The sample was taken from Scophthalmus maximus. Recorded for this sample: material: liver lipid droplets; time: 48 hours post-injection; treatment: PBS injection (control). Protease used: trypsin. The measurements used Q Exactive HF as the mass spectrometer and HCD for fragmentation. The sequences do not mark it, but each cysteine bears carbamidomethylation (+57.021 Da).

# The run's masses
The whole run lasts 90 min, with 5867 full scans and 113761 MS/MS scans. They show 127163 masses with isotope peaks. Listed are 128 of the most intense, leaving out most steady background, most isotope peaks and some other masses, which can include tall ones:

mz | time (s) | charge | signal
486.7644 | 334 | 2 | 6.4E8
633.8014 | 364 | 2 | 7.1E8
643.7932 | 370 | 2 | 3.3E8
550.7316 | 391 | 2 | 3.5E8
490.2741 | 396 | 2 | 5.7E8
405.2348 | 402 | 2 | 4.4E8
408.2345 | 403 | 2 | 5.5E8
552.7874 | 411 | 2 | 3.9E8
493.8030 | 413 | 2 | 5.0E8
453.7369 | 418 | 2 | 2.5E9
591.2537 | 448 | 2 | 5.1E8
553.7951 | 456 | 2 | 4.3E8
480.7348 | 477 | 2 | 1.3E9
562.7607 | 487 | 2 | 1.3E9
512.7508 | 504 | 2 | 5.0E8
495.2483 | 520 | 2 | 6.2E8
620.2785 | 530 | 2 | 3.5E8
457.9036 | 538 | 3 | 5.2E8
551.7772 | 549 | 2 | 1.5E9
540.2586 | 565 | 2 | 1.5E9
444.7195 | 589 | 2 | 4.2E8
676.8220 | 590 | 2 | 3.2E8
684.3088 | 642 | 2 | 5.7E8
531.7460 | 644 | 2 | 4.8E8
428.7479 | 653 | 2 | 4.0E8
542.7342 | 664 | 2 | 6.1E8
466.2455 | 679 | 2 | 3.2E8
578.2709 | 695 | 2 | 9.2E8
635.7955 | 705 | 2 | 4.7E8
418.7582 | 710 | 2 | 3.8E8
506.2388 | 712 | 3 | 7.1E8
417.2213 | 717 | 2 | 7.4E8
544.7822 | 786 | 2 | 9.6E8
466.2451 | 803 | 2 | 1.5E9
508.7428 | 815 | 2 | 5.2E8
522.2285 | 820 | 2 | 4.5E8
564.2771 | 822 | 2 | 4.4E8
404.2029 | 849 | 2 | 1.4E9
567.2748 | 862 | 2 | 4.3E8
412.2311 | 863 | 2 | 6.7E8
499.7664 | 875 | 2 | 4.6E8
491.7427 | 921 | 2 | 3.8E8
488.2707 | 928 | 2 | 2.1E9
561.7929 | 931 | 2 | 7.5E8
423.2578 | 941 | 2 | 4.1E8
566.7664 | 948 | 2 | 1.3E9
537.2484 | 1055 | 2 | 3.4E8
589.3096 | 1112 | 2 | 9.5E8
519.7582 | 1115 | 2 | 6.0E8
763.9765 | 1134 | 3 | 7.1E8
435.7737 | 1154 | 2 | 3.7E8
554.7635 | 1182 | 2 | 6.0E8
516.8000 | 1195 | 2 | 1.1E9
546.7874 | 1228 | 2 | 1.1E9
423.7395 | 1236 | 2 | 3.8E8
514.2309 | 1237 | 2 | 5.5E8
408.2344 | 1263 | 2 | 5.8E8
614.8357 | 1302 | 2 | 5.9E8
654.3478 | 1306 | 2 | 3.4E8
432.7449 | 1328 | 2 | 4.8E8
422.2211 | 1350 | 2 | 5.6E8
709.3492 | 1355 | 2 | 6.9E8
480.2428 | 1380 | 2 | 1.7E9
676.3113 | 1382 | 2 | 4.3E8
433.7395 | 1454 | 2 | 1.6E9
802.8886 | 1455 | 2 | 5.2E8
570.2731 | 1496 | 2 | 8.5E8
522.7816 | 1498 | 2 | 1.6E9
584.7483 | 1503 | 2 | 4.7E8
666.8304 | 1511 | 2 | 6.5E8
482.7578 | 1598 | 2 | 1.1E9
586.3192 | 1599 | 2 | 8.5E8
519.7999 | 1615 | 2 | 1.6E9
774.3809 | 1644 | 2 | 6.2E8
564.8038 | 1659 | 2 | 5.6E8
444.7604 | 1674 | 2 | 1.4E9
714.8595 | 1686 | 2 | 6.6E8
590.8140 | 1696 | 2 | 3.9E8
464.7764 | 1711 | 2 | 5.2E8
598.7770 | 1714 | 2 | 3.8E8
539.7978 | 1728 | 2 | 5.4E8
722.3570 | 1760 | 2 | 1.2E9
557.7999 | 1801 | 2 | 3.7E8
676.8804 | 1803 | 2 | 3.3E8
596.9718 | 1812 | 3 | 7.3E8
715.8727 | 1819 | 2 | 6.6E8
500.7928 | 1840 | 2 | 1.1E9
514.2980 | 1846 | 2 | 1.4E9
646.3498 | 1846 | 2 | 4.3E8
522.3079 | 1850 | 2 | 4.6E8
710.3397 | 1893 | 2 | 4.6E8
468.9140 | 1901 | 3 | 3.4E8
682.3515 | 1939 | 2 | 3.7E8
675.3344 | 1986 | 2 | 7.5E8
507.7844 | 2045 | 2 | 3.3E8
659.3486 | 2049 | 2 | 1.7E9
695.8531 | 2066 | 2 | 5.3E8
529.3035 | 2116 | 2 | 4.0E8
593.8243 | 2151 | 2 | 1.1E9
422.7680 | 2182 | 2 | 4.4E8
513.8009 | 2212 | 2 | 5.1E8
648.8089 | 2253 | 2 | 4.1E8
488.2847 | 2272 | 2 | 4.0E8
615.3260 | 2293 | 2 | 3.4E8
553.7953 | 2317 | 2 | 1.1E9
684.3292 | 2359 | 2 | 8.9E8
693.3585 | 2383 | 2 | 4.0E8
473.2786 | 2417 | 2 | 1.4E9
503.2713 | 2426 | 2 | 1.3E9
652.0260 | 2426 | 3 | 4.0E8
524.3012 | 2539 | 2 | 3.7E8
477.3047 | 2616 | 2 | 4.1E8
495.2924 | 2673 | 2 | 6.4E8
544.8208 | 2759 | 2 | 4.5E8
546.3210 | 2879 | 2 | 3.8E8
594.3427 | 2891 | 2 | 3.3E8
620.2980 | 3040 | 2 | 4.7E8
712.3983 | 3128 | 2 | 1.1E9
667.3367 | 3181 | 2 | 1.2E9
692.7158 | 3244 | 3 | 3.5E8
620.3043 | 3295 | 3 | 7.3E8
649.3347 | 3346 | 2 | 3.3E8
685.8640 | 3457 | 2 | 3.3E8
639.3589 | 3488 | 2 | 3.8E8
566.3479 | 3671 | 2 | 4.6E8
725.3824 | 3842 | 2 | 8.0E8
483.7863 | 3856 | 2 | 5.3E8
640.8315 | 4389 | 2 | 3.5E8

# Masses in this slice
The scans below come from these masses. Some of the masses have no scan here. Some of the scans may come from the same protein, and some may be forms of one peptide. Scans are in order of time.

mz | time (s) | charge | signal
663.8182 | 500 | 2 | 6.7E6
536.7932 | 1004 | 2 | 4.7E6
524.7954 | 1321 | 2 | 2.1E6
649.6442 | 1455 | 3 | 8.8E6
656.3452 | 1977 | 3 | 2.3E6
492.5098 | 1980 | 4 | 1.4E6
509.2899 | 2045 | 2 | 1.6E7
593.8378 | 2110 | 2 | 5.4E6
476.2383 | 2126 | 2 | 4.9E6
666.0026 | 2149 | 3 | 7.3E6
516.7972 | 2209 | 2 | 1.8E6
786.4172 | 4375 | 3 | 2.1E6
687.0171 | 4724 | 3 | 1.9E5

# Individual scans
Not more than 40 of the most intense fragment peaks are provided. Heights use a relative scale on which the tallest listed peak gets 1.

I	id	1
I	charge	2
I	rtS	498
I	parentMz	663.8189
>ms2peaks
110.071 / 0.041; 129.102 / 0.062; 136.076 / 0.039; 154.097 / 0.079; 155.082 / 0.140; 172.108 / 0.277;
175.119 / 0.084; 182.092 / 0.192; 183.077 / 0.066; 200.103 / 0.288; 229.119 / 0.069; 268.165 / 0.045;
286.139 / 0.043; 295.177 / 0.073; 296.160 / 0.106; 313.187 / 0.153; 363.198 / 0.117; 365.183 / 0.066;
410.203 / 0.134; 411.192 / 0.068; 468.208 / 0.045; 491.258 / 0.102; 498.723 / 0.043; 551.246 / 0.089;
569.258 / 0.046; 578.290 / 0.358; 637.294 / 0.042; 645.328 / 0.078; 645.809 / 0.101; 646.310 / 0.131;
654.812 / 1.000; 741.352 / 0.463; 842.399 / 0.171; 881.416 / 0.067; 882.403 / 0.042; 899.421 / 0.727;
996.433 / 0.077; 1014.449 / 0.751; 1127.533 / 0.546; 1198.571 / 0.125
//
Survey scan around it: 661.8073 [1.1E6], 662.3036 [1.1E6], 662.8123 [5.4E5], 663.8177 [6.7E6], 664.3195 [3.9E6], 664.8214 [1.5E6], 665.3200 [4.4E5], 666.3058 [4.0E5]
ID: QALDGTYSQSTR
Estimated confidence: confident, 99%
Peak labels: 175.119: y1+, 363.198: y3+, 491.258: y4+, 578.290: y5+, 741.352: y6+, 842.399: y7+, 899.421: y8+, 1014.449: y9+, 1127.533: y10+, 1198.571: y11+, 200.103: b2+, 313.187: b3+, 881.416: y8-H2O+, 882.403: y8-NH3+, 996.433: y9-H2O+, 498.723: y9-H2O++, 182.092: b2-H2O+, 183.077: b2-NH3+, 295.177: b3-H2O+, 296.160: b3-NH3+, 410.203: b4-H2O+, 468.208: b5-NH3+, 569.258: b6-NH3+, 172.108: a2+, 654.812: precursor-H2O++, 229.119: int LD, 286.139: int LDG, 136.076: immonium Y

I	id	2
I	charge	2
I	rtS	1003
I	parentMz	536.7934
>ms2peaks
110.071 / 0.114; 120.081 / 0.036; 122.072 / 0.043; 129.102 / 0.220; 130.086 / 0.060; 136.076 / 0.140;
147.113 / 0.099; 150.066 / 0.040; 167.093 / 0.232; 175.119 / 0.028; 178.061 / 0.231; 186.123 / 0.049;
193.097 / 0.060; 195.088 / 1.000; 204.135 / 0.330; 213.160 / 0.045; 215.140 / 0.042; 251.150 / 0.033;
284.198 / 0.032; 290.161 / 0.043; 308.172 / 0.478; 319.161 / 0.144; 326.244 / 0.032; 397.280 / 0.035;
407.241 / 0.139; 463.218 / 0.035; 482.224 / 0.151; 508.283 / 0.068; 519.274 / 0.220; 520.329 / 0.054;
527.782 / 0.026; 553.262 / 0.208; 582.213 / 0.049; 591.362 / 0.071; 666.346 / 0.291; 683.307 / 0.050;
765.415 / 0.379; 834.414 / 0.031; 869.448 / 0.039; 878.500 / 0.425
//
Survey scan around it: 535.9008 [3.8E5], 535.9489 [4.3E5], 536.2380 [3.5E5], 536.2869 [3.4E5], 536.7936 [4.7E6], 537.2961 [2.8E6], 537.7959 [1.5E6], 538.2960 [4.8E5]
ID: GHLVLAYDGK
Estimated confidence: confident, 99%
Peak labels: 147.113: y1+, 204.135: y2+, 319.161: y3+, 482.224: y4+, 553.262: y5+, 666.346: y6+, 765.415: y7+, 878.500: y8+, 508.283: y9++, 195.088: b2+, 308.172: b3+, 407.241: b4+, 520.329: b5+, 591.362: b6+, 869.448: b8+, 129.102: y1-H2O+, 130.086: y1-NH3+, 186.123: y2-H2O+, 290.161: b3-H2O+, 167.093: a2+, 527.782: precursor-H2O++, 213.160: int LV, 251.150: int HL, 284.198: int VLA, 326.244: int LVL, 397.280: int LVLA, 463.218: int LAYD, 110.071: immonium H, 136.076: immonium Y

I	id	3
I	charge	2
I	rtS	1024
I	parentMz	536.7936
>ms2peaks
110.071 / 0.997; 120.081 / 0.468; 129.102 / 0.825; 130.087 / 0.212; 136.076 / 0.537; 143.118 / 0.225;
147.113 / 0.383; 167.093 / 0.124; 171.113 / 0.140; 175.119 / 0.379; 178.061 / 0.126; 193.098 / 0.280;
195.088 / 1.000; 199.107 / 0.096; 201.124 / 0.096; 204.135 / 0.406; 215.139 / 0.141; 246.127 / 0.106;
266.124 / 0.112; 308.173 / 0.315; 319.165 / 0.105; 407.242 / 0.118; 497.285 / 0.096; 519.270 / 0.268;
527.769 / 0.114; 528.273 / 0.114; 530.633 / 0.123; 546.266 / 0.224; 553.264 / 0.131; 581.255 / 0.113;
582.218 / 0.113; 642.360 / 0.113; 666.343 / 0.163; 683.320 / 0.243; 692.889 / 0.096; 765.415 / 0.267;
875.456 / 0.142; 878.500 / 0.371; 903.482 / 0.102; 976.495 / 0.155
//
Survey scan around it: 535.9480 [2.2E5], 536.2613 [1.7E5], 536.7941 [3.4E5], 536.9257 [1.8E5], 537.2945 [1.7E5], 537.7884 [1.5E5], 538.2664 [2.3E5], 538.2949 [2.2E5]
The same precursor as scan 2 and at about the same time. The peaks in common include scan 2's b4+, y1+, y2+, y3+, y5+, y6+, y7+ and y8+.
ID: GHLVLAYDGK
Estimated confidence: confident, 99%
Peak labels: 147.113: y1+, 204.135: y2+, 319.165: y3+, 553.264: y5+, 666.343: y6+, 765.415: y7+, 878.500: y8+, 195.088: b2+, 308.173: b3+, 407.242: b4+, 129.102: y1-H2O+, 130.087: y1-NH3+, 167.093: a2+, 110.071: immonium H, 136.076: immonium Y

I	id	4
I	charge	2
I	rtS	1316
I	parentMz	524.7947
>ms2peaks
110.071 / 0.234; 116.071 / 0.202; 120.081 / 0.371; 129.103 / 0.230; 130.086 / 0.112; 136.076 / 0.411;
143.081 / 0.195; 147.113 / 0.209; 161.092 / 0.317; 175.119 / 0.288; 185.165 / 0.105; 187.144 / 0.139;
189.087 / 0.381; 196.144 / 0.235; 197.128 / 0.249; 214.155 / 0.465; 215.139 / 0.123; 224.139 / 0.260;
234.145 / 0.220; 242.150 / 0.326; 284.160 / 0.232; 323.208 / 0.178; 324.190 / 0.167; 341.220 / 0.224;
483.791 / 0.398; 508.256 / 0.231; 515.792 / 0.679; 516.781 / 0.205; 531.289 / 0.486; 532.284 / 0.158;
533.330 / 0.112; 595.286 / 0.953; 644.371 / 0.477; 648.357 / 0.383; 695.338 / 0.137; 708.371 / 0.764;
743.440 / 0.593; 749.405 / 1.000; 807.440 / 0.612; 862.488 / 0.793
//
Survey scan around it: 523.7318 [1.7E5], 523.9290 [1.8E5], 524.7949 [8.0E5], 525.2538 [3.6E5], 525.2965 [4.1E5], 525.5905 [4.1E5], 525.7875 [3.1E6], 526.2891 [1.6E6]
ID: QLVISSVM[Oxidation]R
Estimated confidence: confident, 99%
Peak labels: 175.119: y1+, 508.256: y4+, 595.286: y5+, 708.371: y6+, 807.440: y7+, 242.150: b2+, 341.220: b3+, 531.289: y5-CH4SO+, 644.371: y6-CH4SO+, 743.440: y7-CH4SO+, 224.139: b2-H2O+, 323.208: b3-H2O+, 324.190: b3-NH3+, 214.155: a2+, 515.792: precursor-H2O++
Likely co-fragmented peptide: STLTDSLVSK (2+, m/z 525.79): 147.113: y1+, 189.087: b2+, 234.145: y2+, 533.330: y5+, 648.357: y6+, 749.405: y7+, 862.488: y8+

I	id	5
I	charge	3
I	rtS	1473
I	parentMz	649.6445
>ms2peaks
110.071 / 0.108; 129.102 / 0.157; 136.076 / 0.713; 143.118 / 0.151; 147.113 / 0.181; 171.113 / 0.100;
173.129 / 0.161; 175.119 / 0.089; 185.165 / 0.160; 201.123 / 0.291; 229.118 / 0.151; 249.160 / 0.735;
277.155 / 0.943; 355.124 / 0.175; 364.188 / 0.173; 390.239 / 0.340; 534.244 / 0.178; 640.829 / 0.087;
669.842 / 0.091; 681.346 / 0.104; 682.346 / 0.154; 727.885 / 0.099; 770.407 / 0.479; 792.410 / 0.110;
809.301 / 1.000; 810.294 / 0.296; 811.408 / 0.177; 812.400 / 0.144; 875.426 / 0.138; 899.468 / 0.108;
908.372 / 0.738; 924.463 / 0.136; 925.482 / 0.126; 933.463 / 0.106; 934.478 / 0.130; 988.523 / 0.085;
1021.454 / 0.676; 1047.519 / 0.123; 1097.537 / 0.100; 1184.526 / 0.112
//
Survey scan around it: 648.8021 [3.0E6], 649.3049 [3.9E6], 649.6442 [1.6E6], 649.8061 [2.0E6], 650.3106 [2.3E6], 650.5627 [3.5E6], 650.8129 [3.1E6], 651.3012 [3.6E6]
ID: VADSQEEGAALDYEALHK via the M+1 peak
Estimated confidence: possible, 60%
Peak labels: 147.113: y1+, 875.426: y7+, 988.523: y8+, 171.113: b2+, 129.102: y1-H2O+, 143.118: a2+, 110.071: immonium H, 136.076: immonium Y

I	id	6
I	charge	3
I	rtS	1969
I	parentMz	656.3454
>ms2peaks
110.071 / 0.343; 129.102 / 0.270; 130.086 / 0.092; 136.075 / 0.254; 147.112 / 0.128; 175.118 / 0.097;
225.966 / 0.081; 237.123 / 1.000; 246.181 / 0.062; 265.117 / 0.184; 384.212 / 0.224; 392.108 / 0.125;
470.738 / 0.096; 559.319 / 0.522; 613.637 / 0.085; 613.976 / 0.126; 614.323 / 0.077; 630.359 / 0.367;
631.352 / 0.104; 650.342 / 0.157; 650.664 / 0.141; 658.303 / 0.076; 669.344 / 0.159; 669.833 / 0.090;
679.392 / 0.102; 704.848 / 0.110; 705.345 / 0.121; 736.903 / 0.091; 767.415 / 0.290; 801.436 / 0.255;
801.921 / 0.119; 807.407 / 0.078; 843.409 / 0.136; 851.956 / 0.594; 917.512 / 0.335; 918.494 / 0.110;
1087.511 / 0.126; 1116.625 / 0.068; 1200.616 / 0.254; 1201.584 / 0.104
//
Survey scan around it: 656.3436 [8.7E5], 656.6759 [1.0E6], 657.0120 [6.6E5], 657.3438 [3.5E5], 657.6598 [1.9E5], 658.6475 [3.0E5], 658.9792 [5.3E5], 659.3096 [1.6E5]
ID: KPQCEISPFLHAPSSLR
Estimated confidence: confident, 99%
Peak labels: 175.118: y1+, 559.319: y5+, 630.359: y6+, 767.415: y7+, 384.212: y7++, 807.407: y14++, 843.409: b7+, 470.738: b8++, 1087.511: b9+, 1200.616: b10+, 669.344: b11++, 704.848: b12++, 650.342: precursor-H2O+++, 650.664: precursor-NH3+++, 110.071: immonium H, 705.345: b12++ isotope

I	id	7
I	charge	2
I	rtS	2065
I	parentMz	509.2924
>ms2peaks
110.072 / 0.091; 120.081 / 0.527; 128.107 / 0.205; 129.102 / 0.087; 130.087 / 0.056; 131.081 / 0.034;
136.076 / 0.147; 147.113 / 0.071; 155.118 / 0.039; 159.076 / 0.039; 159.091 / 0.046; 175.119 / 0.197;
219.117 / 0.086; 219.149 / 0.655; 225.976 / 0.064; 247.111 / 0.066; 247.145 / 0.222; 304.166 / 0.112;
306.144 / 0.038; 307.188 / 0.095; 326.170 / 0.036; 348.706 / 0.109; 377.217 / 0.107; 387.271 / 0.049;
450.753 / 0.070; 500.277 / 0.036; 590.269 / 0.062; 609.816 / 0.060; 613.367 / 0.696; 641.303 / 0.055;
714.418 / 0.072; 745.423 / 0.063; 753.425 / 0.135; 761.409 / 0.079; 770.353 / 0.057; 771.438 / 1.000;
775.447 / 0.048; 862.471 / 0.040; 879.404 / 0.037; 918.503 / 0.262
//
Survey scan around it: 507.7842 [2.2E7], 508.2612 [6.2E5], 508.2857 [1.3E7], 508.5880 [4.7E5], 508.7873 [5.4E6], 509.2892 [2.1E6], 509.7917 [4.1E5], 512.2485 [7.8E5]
ID: VFGTPEVLR
Estimated confidence: confident, 99%
Peak labels: 175.119: y1+, 387.271: y3+, 613.367: y5+, 307.188: y5++, 714.418: y6+, 771.438: y7+, 918.503: y8+, 247.145: b2+, 304.166: b3+, 348.706: y6-H2O++, 753.425: y7-H2O+, 377.217: y7-H2O++, 450.753: y8-H2O++, 219.149: a2+, 131.081: int GT-CO, 159.076: int GT, 306.144: int FGT, 326.170: int PEV, 120.081: immonium F

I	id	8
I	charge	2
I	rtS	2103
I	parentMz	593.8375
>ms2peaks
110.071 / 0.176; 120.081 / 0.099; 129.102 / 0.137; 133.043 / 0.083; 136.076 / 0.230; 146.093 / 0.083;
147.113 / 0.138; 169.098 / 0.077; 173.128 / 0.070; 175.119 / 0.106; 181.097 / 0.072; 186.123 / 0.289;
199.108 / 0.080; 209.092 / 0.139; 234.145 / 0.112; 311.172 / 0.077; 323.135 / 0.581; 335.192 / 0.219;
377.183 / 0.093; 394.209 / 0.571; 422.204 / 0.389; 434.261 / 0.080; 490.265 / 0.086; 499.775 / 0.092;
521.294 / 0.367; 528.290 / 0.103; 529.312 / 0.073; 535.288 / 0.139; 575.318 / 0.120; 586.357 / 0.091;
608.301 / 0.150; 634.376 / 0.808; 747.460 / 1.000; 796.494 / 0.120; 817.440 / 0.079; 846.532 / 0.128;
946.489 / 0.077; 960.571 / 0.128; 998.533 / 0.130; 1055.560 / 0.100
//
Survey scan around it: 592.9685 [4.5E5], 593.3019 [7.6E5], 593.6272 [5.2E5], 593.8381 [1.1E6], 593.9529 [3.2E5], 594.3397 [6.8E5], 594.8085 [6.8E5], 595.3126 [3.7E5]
ID: EPNVILSVTSK
Estimated confidence: confident, 99%
Peak labels: 147.113: y1+, 234.145: y2+, 335.192: y3+, 434.261: y4+, 521.294: y5+, 634.376: y6+, 747.460: y7+, 846.532: y8+, 960.571: y9+, 529.312: y10++, 129.102: y1-H2O+, 209.092: b2-H2O+, 323.135: b3-H2O+, 422.204: b4-H2O+, 535.288: b5-H2O+, 199.108: a2+, 311.172: int PNV

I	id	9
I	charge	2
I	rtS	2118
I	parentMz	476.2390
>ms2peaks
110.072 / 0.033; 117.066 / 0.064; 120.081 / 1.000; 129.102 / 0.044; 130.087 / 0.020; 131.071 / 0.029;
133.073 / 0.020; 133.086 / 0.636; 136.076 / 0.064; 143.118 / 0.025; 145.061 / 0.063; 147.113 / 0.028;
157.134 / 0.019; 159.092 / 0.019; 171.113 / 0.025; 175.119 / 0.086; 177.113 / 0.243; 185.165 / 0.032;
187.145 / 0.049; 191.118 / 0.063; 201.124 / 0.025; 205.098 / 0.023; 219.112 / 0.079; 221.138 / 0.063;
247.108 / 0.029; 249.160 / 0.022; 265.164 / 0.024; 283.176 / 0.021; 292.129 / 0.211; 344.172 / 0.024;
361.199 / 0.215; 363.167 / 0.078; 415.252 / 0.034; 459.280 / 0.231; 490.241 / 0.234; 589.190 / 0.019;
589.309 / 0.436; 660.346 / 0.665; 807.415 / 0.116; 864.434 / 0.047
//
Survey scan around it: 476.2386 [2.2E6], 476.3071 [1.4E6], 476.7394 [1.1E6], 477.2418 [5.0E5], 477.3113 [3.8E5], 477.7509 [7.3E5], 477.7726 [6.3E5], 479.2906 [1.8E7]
ID: SGFAVEWR
Estimated confidence: confident, 99%
Peak labels: 175.119: y1+, 361.199: y2+, 490.241: y3+, 589.309: y4+, 660.346: y5+, 807.415: y6+, 864.434: y7+, 145.061: b2+, 292.129: b3+, 363.167: b4+, 344.172: y2-NH3+, 117.066: a2+, 143.118: int AV-CO, 171.113: int AV, 191.118: int FA-CO, 205.098: int GF, 219.112: int FA, 120.081: immonium F, 159.092: immonium W

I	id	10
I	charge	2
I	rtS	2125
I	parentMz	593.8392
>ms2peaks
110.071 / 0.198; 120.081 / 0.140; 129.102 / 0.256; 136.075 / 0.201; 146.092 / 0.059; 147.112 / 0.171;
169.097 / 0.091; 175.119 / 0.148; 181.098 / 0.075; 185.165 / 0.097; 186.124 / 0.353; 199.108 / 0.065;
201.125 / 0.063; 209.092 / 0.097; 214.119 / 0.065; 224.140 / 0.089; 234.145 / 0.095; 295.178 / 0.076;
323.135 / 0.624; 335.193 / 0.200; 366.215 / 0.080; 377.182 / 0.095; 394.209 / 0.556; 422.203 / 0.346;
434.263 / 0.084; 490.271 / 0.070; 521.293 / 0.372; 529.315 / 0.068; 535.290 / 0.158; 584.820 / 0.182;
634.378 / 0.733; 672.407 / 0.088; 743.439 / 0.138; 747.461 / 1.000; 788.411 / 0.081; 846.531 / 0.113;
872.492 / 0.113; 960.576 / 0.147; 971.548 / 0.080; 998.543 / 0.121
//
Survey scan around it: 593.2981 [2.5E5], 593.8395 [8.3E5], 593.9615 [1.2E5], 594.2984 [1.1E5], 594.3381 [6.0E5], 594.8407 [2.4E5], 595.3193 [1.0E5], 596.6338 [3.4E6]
Same precursor as scan 8 and at about the same time. Recurring here: that scan's y3+, y4+, y5+, y6+, y7+, y8+, y9+ and y10++.
ID: EPNVILSVTSK
Estimated confidence: confident, 99%
Peak labels: 147.112: y1+, 234.145: y2+, 335.193: y3+, 434.263: y4+, 521.293: y5+, 634.378: y6+, 747.461: y7+, 846.531: y8+, 960.576: y9+, 529.315: y10++, 129.102: y1-H2O+, 209.092: b2-H2O+, 323.135: b3-H2O+, 422.203: b4-H2O+, 535.290: b5-H2O+, 199.108: a2+, 186.124: int NV-CO, 201.125: int LS, 214.119: int NV

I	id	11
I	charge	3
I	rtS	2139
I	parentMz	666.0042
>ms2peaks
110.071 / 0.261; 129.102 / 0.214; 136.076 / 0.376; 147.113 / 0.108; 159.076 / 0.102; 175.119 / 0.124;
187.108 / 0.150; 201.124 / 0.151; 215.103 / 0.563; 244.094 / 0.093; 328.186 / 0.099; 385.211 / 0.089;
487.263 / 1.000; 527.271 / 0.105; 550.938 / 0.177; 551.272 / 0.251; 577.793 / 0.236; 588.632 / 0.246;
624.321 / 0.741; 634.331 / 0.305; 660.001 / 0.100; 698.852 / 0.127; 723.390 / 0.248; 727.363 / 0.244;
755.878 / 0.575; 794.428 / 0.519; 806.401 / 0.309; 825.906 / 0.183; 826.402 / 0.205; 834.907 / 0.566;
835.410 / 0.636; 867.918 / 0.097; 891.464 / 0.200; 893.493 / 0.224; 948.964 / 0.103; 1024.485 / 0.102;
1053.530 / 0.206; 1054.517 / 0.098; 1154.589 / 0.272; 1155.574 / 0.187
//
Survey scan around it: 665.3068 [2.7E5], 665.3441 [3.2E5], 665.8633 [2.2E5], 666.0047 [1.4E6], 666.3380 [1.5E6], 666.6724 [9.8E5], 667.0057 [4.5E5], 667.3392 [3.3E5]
ID: VDLGTGGELTCVAVHPGGTR
Estimated confidence: confident, 99%
Peak labels: 175.119: y1+, 487.263: y5+, 624.321: y6+, 723.390: y7+, 794.428: y8+, 893.493: y9+, 1053.530: y10+, 527.271: y10++, 1154.589: y11+, 577.793: y11++, 634.331: y12++, 698.852: y13++, 727.363: y14++, 755.878: y15++, 806.401: y16++, 834.907: y17++, 891.464: y18++, 948.964: y19++, 215.103: b2+, 328.186: b3+, 385.211: b4+, 825.906: y17-H2O++, 826.402: y17-NH3++, 187.108: a2+, 660.001: precursor-H2O+++, 159.076: int GT, 244.094: int GGE, 110.071: immonium H, 835.410: y17++ isotope

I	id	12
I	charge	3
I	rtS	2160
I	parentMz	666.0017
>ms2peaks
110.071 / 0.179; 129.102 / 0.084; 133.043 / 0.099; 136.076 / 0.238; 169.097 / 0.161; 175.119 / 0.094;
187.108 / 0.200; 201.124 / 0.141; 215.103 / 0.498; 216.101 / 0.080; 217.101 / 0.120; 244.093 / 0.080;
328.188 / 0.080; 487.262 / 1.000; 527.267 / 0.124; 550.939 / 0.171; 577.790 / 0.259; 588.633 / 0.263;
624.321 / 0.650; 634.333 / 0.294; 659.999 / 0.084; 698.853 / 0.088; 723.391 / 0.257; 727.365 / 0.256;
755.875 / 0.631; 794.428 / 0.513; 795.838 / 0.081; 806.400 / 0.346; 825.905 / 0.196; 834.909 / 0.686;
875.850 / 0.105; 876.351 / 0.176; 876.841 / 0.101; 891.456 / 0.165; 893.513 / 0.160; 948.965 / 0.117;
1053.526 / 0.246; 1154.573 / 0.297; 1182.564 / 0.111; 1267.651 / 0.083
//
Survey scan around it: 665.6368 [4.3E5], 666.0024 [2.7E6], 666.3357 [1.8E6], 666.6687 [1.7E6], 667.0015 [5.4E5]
The same precursor as scan 11 and at about the same time. The peaks in common include scan 11's y12++, y13++, y14++, y15++, y16++, y17++, y18++ and y19++.
ID: VDLGTGGELTCVAVHPGGTR
Estimated confidence: confident, 99%
Peak labels: 175.119: y1+, 487.262: y5+, 624.321: y6+, 723.391: y7+, 794.428: y8+, 1053.526: y10+, 527.267: y10++, 1154.573: y11+, 577.790: y11++, 1267.651: y12+, 634.333: y12++, 698.853: y13++, 727.365: y14++, 755.875: y15++, 806.400: y16++, 834.909: y17++, 891.456: y18++, 948.965: y19++, 215.103: b2+, 328.188: b3+, 825.905: y17-H2O++, 187.108: a2+, 659.999: precursor-H2O+++, 244.093: int GGE, 110.071: immonium H, 133.043: immonium C(cam)

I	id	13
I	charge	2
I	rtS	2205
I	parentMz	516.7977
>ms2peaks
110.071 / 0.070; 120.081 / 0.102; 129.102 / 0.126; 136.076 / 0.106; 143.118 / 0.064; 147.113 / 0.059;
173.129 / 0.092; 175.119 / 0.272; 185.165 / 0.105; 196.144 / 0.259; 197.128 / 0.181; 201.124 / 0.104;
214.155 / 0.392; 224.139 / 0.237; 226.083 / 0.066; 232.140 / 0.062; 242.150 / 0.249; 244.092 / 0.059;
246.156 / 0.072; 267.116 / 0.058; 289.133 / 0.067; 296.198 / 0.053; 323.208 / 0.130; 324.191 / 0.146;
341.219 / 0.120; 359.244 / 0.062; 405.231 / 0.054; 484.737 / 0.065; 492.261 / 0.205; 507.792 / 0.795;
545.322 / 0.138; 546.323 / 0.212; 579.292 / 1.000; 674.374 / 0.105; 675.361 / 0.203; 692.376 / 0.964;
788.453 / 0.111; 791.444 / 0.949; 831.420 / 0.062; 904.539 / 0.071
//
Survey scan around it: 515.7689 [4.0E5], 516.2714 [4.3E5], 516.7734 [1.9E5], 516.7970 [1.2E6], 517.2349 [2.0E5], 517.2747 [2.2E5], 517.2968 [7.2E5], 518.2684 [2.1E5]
Compared with scan 4, the neutral mass is about 15.99 Da lighter. Shared peaks include scan 4's b2+, b3+ and y1+. Shifted by that mass: that scan's y4+ to 492.261, y5+ to 579.292, y6+ to 692.376, y7+ to 791.444.
ID: QLVISSVMR
Estimated confidence: confident, 99%
Peak labels: 175.119: y1+, 405.231: y3+, 492.261: y4+, 579.292: y5+, 692.376: y6+, 791.444: y7+, 242.150: b2+, 341.219: b3+, 289.133: y2-NH3+, 224.139: b2-H2O+, 323.208: b3-H2O+, 324.191: b3-NH3+, 214.155: a2+, 507.792: precursor-H2O++, 173.129: int IS-CO, 201.124: int IS

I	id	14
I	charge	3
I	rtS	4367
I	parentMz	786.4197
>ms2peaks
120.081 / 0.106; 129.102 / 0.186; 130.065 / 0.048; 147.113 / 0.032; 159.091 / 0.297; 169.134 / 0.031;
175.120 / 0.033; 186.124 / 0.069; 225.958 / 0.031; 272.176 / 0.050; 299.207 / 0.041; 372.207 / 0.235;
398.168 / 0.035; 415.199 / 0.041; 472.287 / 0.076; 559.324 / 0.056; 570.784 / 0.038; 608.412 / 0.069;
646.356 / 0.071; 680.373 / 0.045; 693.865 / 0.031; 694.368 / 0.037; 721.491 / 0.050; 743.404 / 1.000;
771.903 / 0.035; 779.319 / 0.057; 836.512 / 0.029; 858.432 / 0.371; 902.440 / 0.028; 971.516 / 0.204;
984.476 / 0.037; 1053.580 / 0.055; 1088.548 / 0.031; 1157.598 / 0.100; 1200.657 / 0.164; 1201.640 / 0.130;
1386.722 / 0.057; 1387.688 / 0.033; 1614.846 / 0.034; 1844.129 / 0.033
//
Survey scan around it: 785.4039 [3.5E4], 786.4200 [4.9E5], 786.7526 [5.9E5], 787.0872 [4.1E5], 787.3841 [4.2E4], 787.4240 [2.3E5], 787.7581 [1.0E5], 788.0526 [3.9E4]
ID: LGKPVLLDCGFWLDPSSPLSR
Estimated confidence: confident, 99%
Peak labels: 175.120: y1+, 472.287: y4+, 559.324: y5+, 646.356: y6+, 743.404: y7+, 372.207: y7++, 858.432: y8+, 971.516: y9+, 1157.598: y10+, 299.207: b3+, 608.412: b6+, 721.491: b7+, 836.512: b8+, 1053.580: b10+, 1200.657: b11+, 1386.722: b12+, 693.865: b12++, 1614.846: b14+, 570.784: y10-NH3++, 186.124: int GK, 415.199: int WLD, 120.081: immonium F, 159.091: immonium W, 694.368: b12++ isotope

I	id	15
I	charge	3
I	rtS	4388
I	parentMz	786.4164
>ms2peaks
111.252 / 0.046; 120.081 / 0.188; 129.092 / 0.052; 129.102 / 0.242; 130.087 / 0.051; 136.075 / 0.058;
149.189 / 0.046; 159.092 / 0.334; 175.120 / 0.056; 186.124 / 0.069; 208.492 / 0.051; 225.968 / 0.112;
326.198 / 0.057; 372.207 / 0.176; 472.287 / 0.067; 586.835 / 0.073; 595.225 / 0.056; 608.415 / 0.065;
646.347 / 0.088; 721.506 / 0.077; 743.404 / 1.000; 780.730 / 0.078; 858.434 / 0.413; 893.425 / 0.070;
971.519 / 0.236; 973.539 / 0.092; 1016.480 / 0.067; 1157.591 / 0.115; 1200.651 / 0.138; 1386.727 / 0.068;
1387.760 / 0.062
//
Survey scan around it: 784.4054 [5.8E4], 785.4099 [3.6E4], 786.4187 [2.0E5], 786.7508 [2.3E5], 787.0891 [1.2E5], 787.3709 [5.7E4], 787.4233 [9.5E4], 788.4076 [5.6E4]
The same precursor as scan 14 and at about the same time. Shared peaks include scan 14's y1+, y4+, y6+, y7+, y7++, y8+, y9+ and y10+.
ID: LGKPVLLDCGFWLDPSSPLSR
Estimated confidence: probable, 90%
Peak labels: 175.120: y1+, 472.287: y4+, 646.347: y6+, 743.404: y7+, 372.207: y7++, 858.434: y8+, 971.519: y9+, 1157.591: y10+, 608.415: b6+, 721.506: b7+, 1200.651: b11+, 1386.727: b12+, 186.124: int GK, 120.081: immonium F, 159.092: immonium W

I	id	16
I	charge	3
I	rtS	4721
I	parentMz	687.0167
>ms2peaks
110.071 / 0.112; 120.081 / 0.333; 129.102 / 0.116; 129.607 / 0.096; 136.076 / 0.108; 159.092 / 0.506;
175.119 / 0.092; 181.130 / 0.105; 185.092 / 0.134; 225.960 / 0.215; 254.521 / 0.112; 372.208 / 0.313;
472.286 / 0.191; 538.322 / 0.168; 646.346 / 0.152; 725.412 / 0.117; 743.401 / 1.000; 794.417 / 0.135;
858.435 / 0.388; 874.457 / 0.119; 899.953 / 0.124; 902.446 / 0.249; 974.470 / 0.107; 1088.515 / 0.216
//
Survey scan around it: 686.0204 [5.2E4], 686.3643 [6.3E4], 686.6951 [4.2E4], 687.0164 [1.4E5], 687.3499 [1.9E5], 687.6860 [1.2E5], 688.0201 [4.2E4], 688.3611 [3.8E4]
Against scan 15, this peptide measures about 298.20 Da lighter. The peaks in common include scan 15's y1+, y4+, y6+, y7+, y7++ and y8+. Shifted by that mass: that scan's b11+ to 902.446 (b8+ here), b12+ to 1088.515 (b9+ here).
ID: PVLLDCGFWLDPSSPLSR
Estimated confidence: probable, 90%
Peak labels: 175.119: y1+, 472.286: y4+, 646.346: y6+, 743.401: y7+, 372.208: y7++, 858.435: y8+, 538.322: b5+, 902.446: b8+, 1088.515: b9+, 185.092: int PS, 120.081: immonium F, 159.092: immonium W

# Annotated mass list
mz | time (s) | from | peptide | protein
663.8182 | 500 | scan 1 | QALDGTYSQSTR | Death domain-associated protein 6 (A0A6A4RVC3)
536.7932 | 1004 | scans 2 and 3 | GHLVLAYDGK | Death domain-associated protein 6 (A0A6A4RVC3)
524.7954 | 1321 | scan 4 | QLVISSVM[Oxidation]R | Death domain-associated protein 6 (A0A6A4RVC3)
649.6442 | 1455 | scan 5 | VADSQEEGAALDYEALHK via the M+1 peak (uncertain) | Death domain-associated protein 6 (A0A6A4RVC3), if the peptide is right
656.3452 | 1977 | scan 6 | KPQCEISPFLHAPSSLR | Death domain-associated protein 6 (A0A6A4RVC3)
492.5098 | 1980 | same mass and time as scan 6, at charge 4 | KPQCEISPFLHAPSSLR | Death domain-associated protein 6 (A0A6A4RVC3)
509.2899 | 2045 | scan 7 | VFGTPEVLR | Putative glioma tumor suppressor candidate region 1 protein (A0A2U9B3X2)
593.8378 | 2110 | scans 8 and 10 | EPNVILSVTSK | Death domain-associated protein 6 (A0A6A4RVC3)
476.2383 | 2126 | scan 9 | SGFAVEWR | Death domain-associated protein 6 (A0A6A4RVC3)
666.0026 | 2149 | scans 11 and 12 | VDLGTGGELTCVAVHPGGTR | Death domain-associated protein 6 (A0A6A4RVC3)
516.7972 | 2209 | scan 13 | QLVISSVMR | Death domain-associated protein 6 (A0A6A4RVC3)
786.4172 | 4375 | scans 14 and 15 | LGKPVLLDCGFWLDPSSPLSR | Death domain-associated protein 6 (A0A6A4RVC3)
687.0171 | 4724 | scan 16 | PVLLDCGFWLDPSSPLSR | Death domain-associated protein 6 (A0A6A4RVC3)

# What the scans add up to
- Scans 1, 2, 3, 4, 6, 8, 9, 10, 11, 12, 13, 14, 15 and 16: 9 peptides of Death domain-associated protein 6 (F2P81_023031, A0A6A4RVC3). These scans cover residues 107-123, 153-161, 168-178, 186-214, 221-230, 351-362 and 370-389 of its 1174 residues. Scan 5 may belong here too.